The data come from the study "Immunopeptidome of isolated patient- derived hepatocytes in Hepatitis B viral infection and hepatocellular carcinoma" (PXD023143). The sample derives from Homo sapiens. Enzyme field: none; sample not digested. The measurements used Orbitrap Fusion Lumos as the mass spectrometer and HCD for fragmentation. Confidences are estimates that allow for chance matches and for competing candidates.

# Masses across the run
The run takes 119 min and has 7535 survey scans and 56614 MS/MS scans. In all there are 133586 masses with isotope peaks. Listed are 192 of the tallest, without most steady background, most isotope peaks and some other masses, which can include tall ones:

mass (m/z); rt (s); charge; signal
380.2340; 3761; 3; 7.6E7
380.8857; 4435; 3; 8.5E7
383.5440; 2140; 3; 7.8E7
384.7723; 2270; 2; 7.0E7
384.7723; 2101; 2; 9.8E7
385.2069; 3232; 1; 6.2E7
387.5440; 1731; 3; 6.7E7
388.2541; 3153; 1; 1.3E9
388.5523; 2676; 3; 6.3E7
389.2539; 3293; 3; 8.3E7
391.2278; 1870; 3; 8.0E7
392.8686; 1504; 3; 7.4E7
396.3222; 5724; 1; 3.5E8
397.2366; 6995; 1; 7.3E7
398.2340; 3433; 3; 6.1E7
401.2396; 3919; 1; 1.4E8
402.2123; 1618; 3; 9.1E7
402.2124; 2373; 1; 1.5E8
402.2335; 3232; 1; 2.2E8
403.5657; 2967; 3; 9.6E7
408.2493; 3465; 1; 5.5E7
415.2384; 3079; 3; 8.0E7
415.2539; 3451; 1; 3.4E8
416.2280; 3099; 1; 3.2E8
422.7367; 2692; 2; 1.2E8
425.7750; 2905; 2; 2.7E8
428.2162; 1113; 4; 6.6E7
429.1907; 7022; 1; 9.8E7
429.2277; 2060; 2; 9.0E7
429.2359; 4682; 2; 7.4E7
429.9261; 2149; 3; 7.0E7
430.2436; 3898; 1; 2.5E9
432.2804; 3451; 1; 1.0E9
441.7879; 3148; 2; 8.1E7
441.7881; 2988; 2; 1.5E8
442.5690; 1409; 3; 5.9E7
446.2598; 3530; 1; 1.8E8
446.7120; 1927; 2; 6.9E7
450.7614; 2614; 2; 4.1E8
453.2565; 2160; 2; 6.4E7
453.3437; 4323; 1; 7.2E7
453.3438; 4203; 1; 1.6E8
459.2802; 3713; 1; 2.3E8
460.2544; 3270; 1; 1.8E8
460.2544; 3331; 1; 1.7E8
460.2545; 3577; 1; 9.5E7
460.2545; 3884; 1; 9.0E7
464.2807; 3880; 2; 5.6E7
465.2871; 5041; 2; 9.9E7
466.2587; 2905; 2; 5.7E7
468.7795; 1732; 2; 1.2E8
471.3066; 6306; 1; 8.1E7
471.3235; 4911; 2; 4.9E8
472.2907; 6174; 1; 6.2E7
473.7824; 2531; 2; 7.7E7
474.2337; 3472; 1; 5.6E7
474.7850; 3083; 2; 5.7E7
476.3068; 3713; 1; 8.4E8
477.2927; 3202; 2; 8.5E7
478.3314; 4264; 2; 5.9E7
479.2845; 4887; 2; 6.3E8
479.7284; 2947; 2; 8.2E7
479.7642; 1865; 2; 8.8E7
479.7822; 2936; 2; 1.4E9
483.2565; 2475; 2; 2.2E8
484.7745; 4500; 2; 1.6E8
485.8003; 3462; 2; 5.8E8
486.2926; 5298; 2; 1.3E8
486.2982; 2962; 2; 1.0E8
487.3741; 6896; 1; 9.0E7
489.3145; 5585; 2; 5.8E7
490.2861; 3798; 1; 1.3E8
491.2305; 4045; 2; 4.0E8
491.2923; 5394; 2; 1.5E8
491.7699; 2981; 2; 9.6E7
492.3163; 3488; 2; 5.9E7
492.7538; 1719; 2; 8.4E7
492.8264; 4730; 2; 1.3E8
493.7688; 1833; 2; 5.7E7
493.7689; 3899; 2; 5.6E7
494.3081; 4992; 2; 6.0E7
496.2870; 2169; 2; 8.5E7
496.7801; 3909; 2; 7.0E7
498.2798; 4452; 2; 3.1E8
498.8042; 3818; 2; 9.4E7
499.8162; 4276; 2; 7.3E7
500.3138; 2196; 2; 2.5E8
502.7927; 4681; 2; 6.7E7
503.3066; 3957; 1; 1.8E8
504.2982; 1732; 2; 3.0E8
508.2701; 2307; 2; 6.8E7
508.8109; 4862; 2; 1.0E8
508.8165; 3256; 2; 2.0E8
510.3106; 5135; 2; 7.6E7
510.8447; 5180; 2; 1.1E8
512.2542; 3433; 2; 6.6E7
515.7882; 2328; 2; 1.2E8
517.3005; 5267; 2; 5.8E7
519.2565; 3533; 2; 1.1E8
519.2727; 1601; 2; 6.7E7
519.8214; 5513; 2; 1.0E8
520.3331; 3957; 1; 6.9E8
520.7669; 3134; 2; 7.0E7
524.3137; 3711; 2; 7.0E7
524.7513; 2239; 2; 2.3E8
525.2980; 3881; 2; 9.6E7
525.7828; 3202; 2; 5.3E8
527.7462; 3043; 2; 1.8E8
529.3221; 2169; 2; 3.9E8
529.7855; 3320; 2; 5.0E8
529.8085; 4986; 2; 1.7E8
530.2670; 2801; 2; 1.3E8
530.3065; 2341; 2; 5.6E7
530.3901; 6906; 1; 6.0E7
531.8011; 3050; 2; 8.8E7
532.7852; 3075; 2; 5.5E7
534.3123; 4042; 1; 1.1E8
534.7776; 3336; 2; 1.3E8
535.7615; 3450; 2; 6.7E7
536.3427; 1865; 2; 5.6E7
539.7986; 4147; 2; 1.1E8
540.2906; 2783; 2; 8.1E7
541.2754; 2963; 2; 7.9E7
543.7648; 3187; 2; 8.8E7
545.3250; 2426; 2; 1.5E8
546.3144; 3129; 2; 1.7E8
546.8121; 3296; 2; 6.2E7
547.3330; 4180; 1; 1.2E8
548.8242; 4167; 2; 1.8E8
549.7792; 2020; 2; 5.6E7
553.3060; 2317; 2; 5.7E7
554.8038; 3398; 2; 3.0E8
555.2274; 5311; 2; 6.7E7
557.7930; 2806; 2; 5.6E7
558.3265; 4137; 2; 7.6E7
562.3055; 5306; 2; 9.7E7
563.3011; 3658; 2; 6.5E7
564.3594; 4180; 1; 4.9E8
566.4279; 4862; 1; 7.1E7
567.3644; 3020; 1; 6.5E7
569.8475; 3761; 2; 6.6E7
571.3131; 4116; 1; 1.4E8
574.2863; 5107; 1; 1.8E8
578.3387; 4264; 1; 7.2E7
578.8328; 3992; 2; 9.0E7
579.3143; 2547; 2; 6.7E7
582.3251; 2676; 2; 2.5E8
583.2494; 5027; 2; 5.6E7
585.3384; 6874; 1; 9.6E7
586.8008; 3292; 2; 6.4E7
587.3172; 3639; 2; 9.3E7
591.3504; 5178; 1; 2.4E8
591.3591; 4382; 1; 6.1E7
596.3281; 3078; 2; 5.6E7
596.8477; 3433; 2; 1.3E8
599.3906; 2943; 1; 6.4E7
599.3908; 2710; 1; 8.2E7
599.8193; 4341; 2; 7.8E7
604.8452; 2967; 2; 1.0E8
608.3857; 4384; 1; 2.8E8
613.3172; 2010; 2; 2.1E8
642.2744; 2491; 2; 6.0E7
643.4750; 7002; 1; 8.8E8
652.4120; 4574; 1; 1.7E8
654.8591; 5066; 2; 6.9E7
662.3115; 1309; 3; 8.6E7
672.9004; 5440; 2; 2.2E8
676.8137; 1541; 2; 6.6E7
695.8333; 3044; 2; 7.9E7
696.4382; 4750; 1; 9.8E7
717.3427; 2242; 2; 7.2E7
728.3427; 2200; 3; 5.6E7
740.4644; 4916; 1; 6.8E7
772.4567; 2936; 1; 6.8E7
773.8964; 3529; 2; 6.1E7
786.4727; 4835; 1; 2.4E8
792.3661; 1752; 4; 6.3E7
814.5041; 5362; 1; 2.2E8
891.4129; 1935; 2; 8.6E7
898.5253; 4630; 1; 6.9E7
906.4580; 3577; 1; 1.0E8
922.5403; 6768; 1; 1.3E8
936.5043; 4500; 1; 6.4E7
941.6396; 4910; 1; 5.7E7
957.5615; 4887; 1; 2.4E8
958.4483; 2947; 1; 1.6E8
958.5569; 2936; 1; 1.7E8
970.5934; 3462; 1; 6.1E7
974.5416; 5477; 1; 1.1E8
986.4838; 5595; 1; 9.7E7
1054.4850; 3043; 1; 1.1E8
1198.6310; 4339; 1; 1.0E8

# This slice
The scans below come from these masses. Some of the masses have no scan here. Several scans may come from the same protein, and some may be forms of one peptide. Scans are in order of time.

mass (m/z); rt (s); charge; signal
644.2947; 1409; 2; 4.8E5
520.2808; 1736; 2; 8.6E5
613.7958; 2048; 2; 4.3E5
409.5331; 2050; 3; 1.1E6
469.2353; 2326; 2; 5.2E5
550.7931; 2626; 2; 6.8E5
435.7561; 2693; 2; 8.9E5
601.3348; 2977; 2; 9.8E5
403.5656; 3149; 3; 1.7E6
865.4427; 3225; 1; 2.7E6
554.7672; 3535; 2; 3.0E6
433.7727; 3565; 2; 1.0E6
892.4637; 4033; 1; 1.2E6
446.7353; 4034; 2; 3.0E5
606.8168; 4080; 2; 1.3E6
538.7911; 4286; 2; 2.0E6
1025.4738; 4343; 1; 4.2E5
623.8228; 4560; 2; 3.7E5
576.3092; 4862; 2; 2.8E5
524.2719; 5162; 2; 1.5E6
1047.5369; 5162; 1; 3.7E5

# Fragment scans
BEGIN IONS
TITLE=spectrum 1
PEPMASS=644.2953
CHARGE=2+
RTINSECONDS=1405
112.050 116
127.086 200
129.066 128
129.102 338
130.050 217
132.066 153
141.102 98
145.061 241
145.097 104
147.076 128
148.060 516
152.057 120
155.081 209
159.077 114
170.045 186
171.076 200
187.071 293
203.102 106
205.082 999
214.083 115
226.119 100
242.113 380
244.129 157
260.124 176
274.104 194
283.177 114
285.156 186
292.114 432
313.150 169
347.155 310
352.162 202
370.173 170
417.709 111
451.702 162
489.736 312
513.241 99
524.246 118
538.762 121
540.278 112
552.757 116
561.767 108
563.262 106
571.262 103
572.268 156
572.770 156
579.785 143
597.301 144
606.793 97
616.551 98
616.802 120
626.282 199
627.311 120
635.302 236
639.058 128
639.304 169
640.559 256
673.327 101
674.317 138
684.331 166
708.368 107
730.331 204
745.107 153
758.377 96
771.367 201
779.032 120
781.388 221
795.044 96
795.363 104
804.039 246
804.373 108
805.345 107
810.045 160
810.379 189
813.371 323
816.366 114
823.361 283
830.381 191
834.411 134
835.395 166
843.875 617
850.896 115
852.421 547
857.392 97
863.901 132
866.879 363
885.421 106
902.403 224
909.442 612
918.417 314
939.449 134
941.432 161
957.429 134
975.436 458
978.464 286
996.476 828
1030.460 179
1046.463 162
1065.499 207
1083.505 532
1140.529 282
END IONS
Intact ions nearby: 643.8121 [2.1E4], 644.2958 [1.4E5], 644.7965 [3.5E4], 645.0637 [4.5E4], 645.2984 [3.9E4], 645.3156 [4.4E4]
Interpretation: GPSAGVTGPGASGGSE
Assignment confidence: possible
Competing matches: GPSAGVTGPGASGSGE (possible)
The peaks leave doubt about the order of one residue pair.
Peak labels (first sequence): 127.09 a2, 130.05 y1-H2O, 148.06 y1, 155.08 b2, 226.12 internal-PGA, 242.11 b3, 274.10 y3-H2O, 285.16 a4, 292.11 y3, 313.15 b4, 352.16 b5-H2O, 370.17 b5, 627.31 b8, 781.39 b10, 834.41 b11-H2O, 852.42 b11, 918.42 y11, 939.45 b12, 957.43 y12-H2O, 975.44 y12, 978.46 b13-H2O, 996.48 b13, 1140.53 b15

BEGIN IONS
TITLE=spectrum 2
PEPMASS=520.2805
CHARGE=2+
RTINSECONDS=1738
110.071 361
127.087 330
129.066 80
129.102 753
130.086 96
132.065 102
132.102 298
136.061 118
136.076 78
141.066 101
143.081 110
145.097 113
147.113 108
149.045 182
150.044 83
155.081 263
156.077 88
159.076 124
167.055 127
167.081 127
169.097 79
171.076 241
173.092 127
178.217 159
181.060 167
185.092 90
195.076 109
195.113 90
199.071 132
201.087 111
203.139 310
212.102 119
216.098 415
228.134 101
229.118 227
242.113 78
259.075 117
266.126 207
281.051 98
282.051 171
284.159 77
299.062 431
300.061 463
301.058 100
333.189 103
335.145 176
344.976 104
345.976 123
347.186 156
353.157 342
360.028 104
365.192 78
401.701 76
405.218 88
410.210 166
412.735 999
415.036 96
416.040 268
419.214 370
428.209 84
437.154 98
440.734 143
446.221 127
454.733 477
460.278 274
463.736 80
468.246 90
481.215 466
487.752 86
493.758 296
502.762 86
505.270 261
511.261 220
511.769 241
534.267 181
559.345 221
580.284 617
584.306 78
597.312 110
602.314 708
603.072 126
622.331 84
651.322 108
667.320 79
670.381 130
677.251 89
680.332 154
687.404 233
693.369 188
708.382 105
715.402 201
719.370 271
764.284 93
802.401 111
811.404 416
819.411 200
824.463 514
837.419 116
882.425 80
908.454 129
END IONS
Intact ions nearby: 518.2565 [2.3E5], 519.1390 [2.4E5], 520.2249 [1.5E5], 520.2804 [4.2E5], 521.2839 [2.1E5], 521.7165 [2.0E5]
Interpretation: SQHQVKEAL
Assignment confidence: confident
Competing matches: nothing close
Peak labels: 110.07 imm. H, 132.10 y1, 199.07 b2-NH3, 203.14 y2, 216.10 b2, 335.15 b3-H2O, 353.16 b3, 365.19 internal-HQV, 410.21 b7-H2O²⁺, 412.74 y7²⁺, 419.21 b7²⁺, 446.22 b8-NH3²⁺, 454.73 b8²⁺, 460.28 y4, 468.25 y8-NH3²⁺, 481.22 b4, 511.77 precursor-NH3²⁺, 559.35 y5, 580.28 b5, 670.38 y6-NH3, 687.40 y6, 708.38 b6, 819.41 b7-H2O, 824.46 y7, 837.42 b7, 908.45 b8

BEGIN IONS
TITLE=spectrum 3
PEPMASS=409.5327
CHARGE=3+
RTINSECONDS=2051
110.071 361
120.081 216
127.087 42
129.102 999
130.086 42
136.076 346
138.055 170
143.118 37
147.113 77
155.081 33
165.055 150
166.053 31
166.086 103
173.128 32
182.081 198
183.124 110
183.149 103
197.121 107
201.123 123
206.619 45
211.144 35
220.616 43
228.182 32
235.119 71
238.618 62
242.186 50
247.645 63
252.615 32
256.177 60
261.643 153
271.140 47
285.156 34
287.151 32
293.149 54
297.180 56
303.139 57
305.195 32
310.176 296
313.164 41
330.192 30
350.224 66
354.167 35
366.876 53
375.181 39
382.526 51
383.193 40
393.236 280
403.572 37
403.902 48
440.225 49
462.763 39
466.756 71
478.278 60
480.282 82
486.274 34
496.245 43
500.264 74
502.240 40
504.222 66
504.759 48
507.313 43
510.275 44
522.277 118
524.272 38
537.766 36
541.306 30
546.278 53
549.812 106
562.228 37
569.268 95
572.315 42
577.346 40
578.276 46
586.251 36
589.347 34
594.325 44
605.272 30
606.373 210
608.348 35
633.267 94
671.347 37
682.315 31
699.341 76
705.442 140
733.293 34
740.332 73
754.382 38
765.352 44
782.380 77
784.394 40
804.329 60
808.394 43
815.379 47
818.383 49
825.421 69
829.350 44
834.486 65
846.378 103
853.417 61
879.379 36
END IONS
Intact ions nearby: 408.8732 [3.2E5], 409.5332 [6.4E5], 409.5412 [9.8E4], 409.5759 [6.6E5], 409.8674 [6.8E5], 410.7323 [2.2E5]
Interpretation: AM(+15.99)REENGLKY
Assignment confidence: confident
Competing matches: nothing close
Peak labels: 136.08 imm. Y, 155.08 b2-CH4SO, 182.08 y1, 252.62 b4²⁺, 293.15 y2-NH3, 310.18 y2, 375.18 b3, 440.23 b4-CH4SO, 480.28 y4, 496.25 y8-NH3²⁺, 504.22 b4, 504.76 y8²⁺, 546.28 y9-CH4SO²⁺, 569.27 y9-H2O²⁺, 578.28 y9²⁺, 594.33 y5, 605.27 a5, 633.27 b5, 740.33 b7-CH4SO, 804.33 b7, 853.42 b8-CH4SO

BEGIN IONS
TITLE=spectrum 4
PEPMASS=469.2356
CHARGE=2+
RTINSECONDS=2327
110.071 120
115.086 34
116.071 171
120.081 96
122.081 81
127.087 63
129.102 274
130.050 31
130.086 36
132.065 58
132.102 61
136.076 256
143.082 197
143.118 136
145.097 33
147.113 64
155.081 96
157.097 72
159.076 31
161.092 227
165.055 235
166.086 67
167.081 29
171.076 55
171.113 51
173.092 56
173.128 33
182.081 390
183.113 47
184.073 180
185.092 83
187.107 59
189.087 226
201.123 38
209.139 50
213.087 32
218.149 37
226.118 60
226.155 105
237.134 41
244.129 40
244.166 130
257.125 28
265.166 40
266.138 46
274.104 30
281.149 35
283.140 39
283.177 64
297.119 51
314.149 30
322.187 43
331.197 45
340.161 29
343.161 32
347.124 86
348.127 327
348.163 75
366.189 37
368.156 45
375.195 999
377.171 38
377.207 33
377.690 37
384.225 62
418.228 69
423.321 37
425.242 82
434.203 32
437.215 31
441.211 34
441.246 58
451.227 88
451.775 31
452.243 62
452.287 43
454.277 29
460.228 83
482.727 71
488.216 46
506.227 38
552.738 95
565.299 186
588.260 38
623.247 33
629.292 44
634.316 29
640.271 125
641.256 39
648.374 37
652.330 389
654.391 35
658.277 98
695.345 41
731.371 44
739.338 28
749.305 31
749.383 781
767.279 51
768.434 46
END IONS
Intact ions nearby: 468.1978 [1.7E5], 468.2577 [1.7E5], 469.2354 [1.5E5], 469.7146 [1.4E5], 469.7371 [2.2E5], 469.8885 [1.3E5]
Interpretation: STPSFSSPK
Assignment confidence: confident
Competing matches: nothing close
Peak labels: 120.08 imm. F, 129.10 y1-H2O, 130.09 y1-NH3, 147.11 y1, 161.09 a2, 171.08 b2-H2O, 189.09 b2, 226.16 y2-H2O, 244.17 y2, 331.20 y3, 366.19 y7-H2O²⁺, 375.20 y7²⁺, 418.23 y4, 460.23 precursor-H2O²⁺, 506.23 internal-PSFSS, 565.30 y5, 634.32 y6-H2O, 652.33 y6, 731.37 y7-H2O, 749.38 y7

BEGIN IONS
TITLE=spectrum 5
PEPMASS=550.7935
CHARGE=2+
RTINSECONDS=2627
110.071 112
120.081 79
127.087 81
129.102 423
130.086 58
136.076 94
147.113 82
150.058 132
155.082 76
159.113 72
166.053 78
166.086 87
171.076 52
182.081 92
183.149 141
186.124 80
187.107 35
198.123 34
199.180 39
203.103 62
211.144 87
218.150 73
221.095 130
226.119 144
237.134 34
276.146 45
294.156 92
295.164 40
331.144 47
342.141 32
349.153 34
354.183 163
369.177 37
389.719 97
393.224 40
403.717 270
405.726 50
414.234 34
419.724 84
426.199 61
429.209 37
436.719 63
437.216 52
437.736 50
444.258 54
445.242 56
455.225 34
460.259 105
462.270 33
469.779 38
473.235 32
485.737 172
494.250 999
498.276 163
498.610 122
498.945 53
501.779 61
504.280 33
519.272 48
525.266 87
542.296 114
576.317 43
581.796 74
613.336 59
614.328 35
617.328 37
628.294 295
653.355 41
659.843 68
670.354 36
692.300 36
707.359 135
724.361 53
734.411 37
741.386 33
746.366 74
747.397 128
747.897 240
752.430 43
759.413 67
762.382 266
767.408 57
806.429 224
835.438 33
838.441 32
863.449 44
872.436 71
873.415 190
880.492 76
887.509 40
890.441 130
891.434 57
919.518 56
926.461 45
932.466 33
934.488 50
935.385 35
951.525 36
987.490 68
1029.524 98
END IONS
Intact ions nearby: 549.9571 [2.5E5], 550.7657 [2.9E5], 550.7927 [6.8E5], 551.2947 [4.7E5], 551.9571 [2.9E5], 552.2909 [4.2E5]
Interpretation: LPQGEKVQAM
Assignment confidence: confident
Competing matches: nothing close
Peak labels: 150.06 y1, 183.15 a2, 211.14 b2, 221.10 y2, 331.14 y3-H2O, 349.15 y3, 414.23 internal-GEKV, 436.72 y8-H2O²⁺, 485.74 y9-NH3²⁺, 494.25 y9²⁺, 525.27 b5, 576.32 y5, 653.36 b6, 752.43 b7, 762.38 y7, 872.44 y8-H2O, 873.42 y8-NH3, 880.49 b8, 890.44 y8, 951.53 b9, 987.49 y9

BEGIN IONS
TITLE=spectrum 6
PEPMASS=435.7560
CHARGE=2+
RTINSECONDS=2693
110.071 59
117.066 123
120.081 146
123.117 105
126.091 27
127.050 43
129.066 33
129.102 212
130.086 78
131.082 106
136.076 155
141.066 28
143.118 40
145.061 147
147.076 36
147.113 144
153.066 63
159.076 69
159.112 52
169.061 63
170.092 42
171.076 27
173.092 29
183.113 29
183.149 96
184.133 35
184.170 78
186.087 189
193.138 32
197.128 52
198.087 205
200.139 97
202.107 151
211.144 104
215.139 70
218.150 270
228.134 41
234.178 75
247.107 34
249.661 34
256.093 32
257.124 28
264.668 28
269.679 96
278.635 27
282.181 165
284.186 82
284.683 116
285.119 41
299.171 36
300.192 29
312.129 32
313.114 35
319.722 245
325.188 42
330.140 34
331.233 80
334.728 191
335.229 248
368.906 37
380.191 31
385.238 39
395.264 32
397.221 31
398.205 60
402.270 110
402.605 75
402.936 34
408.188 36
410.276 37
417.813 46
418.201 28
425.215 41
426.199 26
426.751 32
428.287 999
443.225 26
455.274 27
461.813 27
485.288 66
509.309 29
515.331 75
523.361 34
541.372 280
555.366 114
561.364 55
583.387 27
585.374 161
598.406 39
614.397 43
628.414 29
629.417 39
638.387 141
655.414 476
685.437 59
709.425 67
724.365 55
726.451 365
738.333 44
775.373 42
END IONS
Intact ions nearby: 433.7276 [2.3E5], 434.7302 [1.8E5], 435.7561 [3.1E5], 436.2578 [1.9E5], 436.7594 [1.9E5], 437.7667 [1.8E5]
Interpretation: GSANLPLAK
Assignment confidence: confident
Competing matches: nothing close
Peak labels: 117.07 a2, 127.05 b2-H2O, 129.10 y1-H2O, 130.09 y1-NH3, 131.08 internal-SA-CO, 141.07 internal-SA-H2O, 145.06 b2, 147.11 y1, 159.08 internal-SA, 183.15 internal-LP-CO, 186.09 internal-AN, 198.09 b3-H2O, 200.14 y2-H2O, 211.14 internal-LP, 218.15 y2, 228.13 internal-NL, 282.18 internal-PLA, 299.17 internal-ANL, 312.13 b4-H2O, 313.11 b4-NH3, 325.19 internal-NLP, 330.14 b4, 331.23 y3, 395.26 internal-LPLA, 410.28 y4-H2O, 425.22 b5-H2O, 426.20 b5-NH3, 426.75 precursor-H2O²⁺, 428.29 y4, 443.23 b5, 541.37 y5, 638.39 y6-NH3, 655.41 y6, 709.43 y7-NH3, 726.45 y7

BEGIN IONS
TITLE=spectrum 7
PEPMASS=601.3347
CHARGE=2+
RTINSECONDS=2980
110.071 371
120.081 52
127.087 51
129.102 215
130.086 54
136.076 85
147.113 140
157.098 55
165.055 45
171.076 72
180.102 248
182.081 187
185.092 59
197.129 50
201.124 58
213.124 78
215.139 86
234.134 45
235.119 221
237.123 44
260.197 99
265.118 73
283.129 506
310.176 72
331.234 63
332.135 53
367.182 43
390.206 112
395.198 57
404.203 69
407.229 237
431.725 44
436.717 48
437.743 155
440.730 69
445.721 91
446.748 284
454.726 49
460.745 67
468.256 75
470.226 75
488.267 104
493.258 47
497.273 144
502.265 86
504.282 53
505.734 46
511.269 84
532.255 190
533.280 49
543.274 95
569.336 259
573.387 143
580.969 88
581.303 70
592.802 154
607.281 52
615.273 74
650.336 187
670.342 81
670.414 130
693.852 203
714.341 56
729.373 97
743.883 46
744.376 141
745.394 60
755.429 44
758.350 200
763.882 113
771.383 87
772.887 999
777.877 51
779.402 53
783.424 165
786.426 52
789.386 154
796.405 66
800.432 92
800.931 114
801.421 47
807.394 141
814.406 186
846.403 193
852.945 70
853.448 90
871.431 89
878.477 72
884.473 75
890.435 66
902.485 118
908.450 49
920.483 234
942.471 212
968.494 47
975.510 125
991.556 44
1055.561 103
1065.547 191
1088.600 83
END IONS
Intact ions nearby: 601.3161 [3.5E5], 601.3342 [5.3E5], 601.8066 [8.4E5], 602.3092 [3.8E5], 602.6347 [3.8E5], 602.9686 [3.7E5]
Interpretation: RIM(+15.99)DPEIALK
Assignment confidence: probable
Competing matches: nothing close
Peak labels: 129.10 y1-H2O, 130.09 y1-NH3, 147.11 y1, 260.20 y2, 331.23 y3, 468.26 b4-CH4SO, 532.26 b4, 569.34 precursor-CH4SO²⁺, 670.41 y6, 758.35 b6, 871.43 b7, 878.48 b8-CH4SO, 942.47 b8, 991.56 b9-CH4SO, 1055.56 b9
Likely interfering peptide: HPDEKSIITY, charge 2, m/z 601.81; its peaks: 182.08 y1, 235.12 b2, 283.13 y2, 607.28 b5, 807.39 b7, 920.48 b8, 968.49 y8, 1065.55 y9

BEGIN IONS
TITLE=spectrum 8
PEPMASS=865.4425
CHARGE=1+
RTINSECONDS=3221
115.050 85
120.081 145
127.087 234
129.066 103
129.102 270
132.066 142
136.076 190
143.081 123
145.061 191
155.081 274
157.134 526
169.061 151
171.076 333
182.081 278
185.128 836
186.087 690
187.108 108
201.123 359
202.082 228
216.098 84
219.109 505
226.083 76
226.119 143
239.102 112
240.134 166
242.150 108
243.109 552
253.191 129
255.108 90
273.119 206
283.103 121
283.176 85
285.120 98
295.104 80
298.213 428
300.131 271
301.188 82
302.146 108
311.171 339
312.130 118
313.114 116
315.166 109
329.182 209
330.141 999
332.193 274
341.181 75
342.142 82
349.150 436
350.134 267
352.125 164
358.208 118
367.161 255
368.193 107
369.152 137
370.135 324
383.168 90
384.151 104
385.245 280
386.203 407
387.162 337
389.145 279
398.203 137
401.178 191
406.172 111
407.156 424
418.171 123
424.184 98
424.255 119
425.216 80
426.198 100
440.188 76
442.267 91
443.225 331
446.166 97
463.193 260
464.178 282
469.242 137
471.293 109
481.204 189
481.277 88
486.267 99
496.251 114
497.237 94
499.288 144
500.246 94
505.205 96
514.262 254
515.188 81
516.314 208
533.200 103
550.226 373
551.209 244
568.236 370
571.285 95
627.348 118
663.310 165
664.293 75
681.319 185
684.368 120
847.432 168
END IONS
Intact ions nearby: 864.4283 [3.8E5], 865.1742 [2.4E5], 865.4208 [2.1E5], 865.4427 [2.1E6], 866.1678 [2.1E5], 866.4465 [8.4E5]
Interpretation: AIISGGQGY
Assignment confidence: confident
Competing matches: nothing close
Peak labels: 136.08 imm. Y, 157.13 a2, 182.08 y1, 185.13 b2, 202.08 internal-SGG, 239.10 y2, 243.11 internal-GGQ, 298.21 b3, 300.13 internal-GGQG, 315.17 internal-ISGG, 330.14 internal-SGGQ, 349.15 y3-H2O, 367.16 y3, 385.25 b4, 406.17 y4-H2O, 407.16 y4-NH3, 424.18 y4, 424.26 b5-H2O, 442.27 b5, 464.18 y5-NH3, 471.29 a6, 481.20 y5, 481.28 b6-H2O, 499.29 b6, 550.23 y6-H2O, 551.21 y6-NH3, 568.24 y6, 627.35 b7, 663.31 y7-H2O, 664.29 y7-NH3, 681.32 y7, 684.37 b8, 847.43 precursor-H2O

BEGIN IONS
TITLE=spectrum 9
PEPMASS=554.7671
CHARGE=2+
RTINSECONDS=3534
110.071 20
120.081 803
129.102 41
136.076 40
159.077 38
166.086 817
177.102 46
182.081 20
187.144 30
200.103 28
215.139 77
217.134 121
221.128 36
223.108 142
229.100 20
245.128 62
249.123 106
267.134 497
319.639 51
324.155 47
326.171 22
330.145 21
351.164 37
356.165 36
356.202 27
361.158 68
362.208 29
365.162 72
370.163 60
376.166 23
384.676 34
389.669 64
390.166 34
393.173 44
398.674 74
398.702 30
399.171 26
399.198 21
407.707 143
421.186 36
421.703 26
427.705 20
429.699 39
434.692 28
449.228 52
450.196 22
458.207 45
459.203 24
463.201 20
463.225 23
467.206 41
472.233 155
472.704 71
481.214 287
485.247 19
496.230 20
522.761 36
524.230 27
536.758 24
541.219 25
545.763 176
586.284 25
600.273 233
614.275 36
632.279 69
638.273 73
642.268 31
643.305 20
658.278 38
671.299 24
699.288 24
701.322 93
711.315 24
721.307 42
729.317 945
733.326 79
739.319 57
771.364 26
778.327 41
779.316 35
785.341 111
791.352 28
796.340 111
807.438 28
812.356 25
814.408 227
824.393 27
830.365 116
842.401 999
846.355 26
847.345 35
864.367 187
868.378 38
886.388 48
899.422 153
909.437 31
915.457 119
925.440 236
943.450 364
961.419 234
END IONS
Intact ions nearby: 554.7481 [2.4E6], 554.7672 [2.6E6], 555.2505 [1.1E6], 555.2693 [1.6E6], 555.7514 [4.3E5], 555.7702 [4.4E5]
Interpretation: AQREDELTF
Assignment confidence: confident
Competing matches: nothing close
Peak labels: 120.08 imm. F, 166.09 y1, 187.14 internal-LT-CO, 200.10 b2, 215.14 internal-LT, 249.12 y2-H2O, 267.13 y2, 356.20 b3, 362.21 y3-H2O, 365.16 b6²⁺, 421.70 b7²⁺, 463.23 b8-H2O²⁺, 472.23 b8²⁺, 485.25 b4, 545.76 precursor-H2O²⁺, 600.27 b5, 701.32 a6, 729.32 b6, 814.41 a7, 824.39 b7-H2O, 842.40 b7, 909.44 y7, 915.46 a8, 925.44 b8-H2O, 943.45 b8

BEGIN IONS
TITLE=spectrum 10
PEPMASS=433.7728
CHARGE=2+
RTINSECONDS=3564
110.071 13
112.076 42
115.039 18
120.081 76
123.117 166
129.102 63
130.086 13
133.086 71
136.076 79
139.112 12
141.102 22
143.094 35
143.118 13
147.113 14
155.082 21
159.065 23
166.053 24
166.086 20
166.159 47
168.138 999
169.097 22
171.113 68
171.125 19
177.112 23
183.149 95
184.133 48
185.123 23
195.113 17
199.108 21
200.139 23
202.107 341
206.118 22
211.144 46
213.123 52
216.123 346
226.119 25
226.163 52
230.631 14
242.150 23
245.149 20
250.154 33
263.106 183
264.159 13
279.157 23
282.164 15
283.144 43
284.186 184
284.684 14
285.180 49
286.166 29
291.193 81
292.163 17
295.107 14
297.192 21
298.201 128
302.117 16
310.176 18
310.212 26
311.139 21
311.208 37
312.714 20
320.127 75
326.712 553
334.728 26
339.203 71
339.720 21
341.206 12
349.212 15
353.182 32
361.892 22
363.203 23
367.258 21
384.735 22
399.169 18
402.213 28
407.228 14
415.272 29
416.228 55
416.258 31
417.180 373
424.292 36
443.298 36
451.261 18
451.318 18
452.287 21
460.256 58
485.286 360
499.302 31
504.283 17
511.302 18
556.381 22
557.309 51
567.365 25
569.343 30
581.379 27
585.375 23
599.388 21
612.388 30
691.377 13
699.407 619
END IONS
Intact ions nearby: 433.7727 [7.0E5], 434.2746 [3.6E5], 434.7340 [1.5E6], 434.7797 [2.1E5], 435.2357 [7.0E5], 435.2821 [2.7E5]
Interpretation: unknown

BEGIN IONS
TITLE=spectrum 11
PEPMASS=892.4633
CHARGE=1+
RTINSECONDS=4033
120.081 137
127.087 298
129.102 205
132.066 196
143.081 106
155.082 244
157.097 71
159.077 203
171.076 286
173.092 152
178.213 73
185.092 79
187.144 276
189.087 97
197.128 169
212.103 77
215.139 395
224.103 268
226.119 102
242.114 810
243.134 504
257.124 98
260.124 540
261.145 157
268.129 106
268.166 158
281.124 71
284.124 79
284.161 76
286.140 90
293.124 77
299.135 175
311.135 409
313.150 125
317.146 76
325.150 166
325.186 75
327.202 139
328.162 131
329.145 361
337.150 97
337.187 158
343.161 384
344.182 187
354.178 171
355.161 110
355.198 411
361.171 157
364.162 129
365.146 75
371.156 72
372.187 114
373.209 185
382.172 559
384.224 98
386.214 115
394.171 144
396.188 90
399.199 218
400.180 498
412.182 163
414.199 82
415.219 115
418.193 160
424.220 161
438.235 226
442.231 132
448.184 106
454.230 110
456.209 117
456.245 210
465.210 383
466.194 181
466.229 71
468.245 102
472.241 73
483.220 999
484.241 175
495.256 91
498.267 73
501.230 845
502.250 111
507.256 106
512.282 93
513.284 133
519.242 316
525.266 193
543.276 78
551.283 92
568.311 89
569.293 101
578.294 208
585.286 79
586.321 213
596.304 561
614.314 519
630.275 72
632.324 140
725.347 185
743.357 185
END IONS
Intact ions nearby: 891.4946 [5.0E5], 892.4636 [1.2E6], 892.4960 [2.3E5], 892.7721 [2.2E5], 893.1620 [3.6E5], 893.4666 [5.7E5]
Interpretation: SATSATLEL
Assignment confidence: probable
Competing matches: nothing close
Peak labels: 159.08 b2, 243.13 y2-H2O, 260.12 b3, 261.15 y2, 329.15 b4-H2O, 400.18 b5-H2O, 418.19 b5, 501.23 b6-H2O, 519.24 b6, 614.31 b7-H2O, 632.32 b7, 743.36 b8-H2O

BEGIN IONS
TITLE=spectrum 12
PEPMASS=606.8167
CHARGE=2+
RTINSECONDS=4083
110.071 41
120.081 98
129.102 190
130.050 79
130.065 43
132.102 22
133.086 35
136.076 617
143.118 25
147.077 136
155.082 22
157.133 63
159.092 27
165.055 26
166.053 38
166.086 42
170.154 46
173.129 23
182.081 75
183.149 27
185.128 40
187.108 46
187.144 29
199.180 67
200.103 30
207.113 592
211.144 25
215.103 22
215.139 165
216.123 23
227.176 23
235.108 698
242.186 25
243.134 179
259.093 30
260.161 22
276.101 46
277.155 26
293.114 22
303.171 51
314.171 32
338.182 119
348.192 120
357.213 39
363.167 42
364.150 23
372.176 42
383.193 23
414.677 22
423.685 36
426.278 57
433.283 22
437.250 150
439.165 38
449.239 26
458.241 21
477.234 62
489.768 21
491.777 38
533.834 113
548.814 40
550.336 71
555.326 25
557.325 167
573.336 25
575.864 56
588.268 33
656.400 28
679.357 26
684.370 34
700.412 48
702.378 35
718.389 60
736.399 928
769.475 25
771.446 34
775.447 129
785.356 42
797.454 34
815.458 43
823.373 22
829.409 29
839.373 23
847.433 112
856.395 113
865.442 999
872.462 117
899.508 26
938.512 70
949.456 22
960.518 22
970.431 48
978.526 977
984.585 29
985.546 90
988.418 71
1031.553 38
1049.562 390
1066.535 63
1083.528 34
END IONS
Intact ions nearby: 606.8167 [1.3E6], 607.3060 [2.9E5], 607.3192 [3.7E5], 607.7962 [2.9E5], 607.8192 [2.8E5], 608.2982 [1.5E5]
Interpretation: YALEEGIVRY
Assignment confidence: confident
Competing matches: nothing close
Peak labels: 136.08 imm. Y, 157.13 internal-AL-CO, 182.08 y1, 185.13 internal-AL, 207.11 a2, 215.14 internal-LE-CO, 235.11 b2, 243.13 internal-LE, 259.09 internal-EE, 314.17 internal-ALE, 338.18 y2, 348.19 b3, 372.18 internal-LEE, 437.25 y3, 449.24 a4, 477.23 b4, 489.77 y8²⁺, 550.34 y4, 588.27 b5-H2O, 718.39 y6-H2O, 736.40 y6, 847.43 y7-H2O, 865.44 y7, 960.52 y8-H2O, 978.53 y8, 1031.55 b9, 1049.56 y9
Likely interfering peptide: M(+15.99)QYPGRSLVF, charge 2, m/z 607.31; its peaks: 166.09 y1, 276.10 b2, 439.17 b3, 775.45 y7, 938.51 y8, 949.46 b8

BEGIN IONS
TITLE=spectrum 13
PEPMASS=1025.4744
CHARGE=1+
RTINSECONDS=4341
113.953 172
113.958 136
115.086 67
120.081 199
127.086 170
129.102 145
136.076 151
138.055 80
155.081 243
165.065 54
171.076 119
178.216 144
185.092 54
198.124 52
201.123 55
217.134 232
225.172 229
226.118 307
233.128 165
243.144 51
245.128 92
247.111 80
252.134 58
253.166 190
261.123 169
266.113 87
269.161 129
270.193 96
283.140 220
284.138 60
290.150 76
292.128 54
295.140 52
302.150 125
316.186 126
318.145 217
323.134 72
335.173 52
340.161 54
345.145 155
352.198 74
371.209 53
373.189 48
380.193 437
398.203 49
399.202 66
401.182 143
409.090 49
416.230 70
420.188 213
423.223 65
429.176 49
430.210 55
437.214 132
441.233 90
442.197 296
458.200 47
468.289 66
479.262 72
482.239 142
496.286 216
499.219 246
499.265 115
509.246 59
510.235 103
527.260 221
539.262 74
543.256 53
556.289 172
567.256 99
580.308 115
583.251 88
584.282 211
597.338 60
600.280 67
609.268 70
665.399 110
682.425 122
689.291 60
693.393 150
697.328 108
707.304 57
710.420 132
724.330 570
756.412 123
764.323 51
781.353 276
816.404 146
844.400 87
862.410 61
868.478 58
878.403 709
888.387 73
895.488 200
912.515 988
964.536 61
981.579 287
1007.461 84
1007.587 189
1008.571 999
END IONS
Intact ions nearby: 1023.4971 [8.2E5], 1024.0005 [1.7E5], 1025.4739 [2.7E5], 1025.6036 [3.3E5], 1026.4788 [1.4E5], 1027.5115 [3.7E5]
Interpretation: FPGPQGPYY
Assignment confidence: confident
Competing matches: nothing close
Peak labels: 120.08 imm. F, 136.08 imm. Y, 217.13 a2, 245.13 b2, 252.13 internal-PGP, 283.14 internal-GPQ, 302.15 b3, 318.15 internal-GPY, 340.16 internal-GPQG, 345.15 y2, 371.21 a4, 380.19 internal-PGPQ, 399.20 b4, 437.21 internal-PGPQG, 442.20 y3, 499.22 y4, 499.27 a5, 509.25 b5-H2O, 510.24 b5-NH3, 527.26 b5, 543.26 internal-PQGPY, 556.29 a6, 567.26 b6-NH3, 584.28 b6, 707.30 y6-NH3, 724.33 y6, 764.32 y7-NH3, 781.35 y7, 816.40 a8, 844.40 b8, 878.40 y8, 1007.46 precursor-H2O

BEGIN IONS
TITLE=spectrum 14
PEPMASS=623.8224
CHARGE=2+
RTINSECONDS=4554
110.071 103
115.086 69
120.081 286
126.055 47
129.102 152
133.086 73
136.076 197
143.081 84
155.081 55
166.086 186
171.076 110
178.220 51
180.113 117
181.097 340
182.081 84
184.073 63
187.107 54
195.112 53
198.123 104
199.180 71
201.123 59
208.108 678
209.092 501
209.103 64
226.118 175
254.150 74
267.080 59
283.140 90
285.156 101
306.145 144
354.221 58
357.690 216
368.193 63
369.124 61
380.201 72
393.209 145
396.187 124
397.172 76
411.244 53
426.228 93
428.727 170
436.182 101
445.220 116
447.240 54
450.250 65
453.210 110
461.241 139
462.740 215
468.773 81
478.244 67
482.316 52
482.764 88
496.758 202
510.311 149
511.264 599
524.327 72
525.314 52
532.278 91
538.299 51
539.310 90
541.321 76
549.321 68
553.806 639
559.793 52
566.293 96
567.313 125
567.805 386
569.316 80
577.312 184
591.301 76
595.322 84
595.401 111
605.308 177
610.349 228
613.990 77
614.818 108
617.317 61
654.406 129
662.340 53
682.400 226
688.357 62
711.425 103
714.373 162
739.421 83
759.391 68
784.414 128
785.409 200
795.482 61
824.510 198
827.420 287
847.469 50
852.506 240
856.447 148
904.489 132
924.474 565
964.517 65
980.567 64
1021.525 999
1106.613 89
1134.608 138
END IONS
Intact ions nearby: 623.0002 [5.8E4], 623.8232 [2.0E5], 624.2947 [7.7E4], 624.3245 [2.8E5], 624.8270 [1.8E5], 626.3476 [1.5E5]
Interpretation: QPPPPWVHAAF
Assignment confidence: confident
Competing matches: nothing close
Peak labels: 110.07 imm. H, 115.09 internal-AA-CO, 120.08 imm. F, 143.08 internal-AA, 166.09 y1, 195.11 internal-PP, 198.12 a2, 208.11 b2-H2O, 209.09 b2-NH3, 209.10 internal-HA, 226.12 b2, 306.15 b3-NH3, 445.22 y4, 461.24 b8-H2O²⁺, 462.74 y8²⁺, 478.24 internal-PPPW, 496.76 b9-H2O²⁺, 511.26 y9²⁺, 532.28 b10-H2O²⁺, 559.79 y10²⁺, 577.31 internal-PPPWV, 591.30 internal-PWVHA, 614.82 precursor-H2O²⁺, 617.32 internal-PPWVH, 662.34 internal-PWVHAA, 688.36 internal-PPWVHA, 714.37 internal-PPPWVH, 784.41 b7-H2O, 827.42 y7, 924.47 y8, 1021.53 y9

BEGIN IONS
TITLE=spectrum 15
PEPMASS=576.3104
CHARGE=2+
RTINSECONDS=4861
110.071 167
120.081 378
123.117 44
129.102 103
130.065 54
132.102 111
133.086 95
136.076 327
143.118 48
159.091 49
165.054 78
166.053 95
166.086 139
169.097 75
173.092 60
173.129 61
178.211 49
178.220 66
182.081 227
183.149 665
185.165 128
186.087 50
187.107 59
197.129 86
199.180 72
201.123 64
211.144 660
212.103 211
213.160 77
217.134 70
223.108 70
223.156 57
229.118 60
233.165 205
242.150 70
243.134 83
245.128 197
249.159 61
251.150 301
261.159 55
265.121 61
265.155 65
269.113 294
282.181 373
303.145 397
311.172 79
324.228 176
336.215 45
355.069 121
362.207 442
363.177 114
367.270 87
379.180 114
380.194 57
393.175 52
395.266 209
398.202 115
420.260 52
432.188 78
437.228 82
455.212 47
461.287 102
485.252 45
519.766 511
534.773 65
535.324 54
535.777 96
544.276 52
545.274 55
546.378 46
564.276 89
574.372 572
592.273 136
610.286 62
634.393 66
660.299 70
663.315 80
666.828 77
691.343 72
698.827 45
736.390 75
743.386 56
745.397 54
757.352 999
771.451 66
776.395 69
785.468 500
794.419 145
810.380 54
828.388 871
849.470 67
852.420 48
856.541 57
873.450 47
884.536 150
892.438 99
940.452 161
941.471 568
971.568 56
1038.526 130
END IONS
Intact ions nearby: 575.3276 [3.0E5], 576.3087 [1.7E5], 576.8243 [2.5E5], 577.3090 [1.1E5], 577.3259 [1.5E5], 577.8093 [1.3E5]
Interpretation: LPIAPDLEHF
Assignment confidence: confident
Competing matches: nothing close
Peak labels: 110.07 imm. H, 120.08 imm. F, 166.09 y1, 169.10 internal-AP, 183.15 a2, 201.12 internal-DL-CO, 211.14 b2, 229.12 internal-DL, 243.13 internal-LE, 282.18 internal-PIA, 303.15 y2, 324.23 b3, 367.27 a4, 379.18 y6²⁺, 380.19 internal-LEH, 395.27 b4, 432.19 y3, 455.21 internal-PDLE, 519.77 y9²⁺, 545.27 y4, 592.27 internal-PDLEH, 660.30 y5, 757.35 y6, 810.38 y7-H2O, 828.39 y7, 849.47 b8, 941.47 y8, 1038.53 y9
Likely interfering peptide: HLPLLPNVSY, charge 2, m/z 576.82; its peaks: 182.08 y1, 251.15 b2, 269.11 y2, 461.29 b4, 574.37 b5, 785.47 b7, 884.54 b8, 971.57 b9

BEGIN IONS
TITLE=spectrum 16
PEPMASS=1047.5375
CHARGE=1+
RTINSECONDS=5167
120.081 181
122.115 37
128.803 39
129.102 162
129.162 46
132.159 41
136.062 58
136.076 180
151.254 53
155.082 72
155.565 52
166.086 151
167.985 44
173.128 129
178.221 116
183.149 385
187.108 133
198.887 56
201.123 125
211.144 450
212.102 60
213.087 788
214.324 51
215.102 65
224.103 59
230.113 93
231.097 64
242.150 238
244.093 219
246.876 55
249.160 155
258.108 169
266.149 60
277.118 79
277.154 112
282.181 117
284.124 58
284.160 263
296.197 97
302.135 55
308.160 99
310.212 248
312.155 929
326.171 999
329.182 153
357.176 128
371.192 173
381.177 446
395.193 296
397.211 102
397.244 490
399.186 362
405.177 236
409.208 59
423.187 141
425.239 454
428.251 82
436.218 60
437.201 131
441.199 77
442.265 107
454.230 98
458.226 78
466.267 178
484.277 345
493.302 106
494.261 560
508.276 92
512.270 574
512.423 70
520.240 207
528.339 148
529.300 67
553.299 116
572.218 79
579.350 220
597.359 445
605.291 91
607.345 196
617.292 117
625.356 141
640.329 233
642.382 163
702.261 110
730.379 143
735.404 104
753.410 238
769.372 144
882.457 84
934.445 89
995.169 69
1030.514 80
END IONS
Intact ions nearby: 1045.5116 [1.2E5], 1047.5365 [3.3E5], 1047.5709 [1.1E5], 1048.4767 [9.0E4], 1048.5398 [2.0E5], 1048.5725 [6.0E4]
Interpretation: LPDVSLQEF
Assignment confidence: confident
Competing matches: nothing close
Peak labels: 120.08 imm. F, 166.09 y1, 183.15 a2, 211.14 b2, 277.12 y2-H2O, 284.12 internal-DVS-H2O, 302.14 internal-DVS, 312.16 internal-PDV, 326.17 b3, 329.18 internal-SLQ, 371.19 internal-LQE, 397.24 a4, 399.19 internal-PDVS, 405.18 y3-H2O, 423.19 y3, 425.24 b4, 428.25 internal-VSLQ, 458.23 internal-SLQE, 484.28 a5, 494.26 b5-H2O, 512.27 b5, 597.36 a6, 605.29 y5-H2O, 607.35 b6-H2O, 625.36 b6, 640.33 internal-PDVSLQ, 735.40 b7-H2O, 753.41 b7, 882.46 b8, 934.45 y8, 1030.51 precursor-NH3

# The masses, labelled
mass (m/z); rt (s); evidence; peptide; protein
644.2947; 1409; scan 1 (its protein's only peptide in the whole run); GPSAGVTGPGASGGSE (uncertain); EGR2, if the peptide is right (rests on one peptide)
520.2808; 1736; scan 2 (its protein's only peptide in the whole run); SQHQVKEAL; DDX20 (rests on one peptide)
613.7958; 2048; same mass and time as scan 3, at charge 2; AM(+15.99)REENGLKY; GLUL
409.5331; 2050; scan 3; AM(+15.99)REENGLKY; GLUL
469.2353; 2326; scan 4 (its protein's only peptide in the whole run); STPSFSSPK; MORC3 (rests on one peptide)
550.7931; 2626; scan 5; LPQGEKVQAM; GLUL
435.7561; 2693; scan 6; GSANLPLAK; ACE
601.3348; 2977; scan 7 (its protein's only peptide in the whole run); RIM(+15.99)DPEIALK; CSTF2T (rests on one peptide)
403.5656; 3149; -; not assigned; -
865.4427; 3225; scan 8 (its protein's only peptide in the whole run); AIISGGQGY; ARHGEF10L (rests on one peptide)
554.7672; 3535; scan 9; AQREDELTF; PLCG1
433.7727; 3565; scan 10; not assigned; -
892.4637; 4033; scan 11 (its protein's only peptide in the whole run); SATSATLEL; TGFB1I1 (rests on one peptide)
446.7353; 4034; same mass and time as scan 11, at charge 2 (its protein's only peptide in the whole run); SATSATLEL; TGFB1I1 (rests on one peptide)
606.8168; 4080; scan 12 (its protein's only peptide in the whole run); YALEEGIVRY; MRPL27 (rests on one peptide)
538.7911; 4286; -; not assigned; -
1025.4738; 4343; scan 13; FPGPQGPYY; GLUL
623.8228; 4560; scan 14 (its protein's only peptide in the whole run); QPPPPWVHAAF; NFASC (rests on one peptide)
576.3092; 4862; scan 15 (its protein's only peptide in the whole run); LPIAPDLEHF; GPATCH8 (rests on one peptide)
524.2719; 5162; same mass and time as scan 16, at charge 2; LPDVSLQEF; PSMD7
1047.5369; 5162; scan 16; LPDVSLQEF; PSMD7

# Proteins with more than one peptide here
- Scans 3, 5 and 13: 3 peptides of Glutamine synthetase (GLUL, P15104). These scans cover residues 20-29, 154-162 and 260-269 of its 373 residues.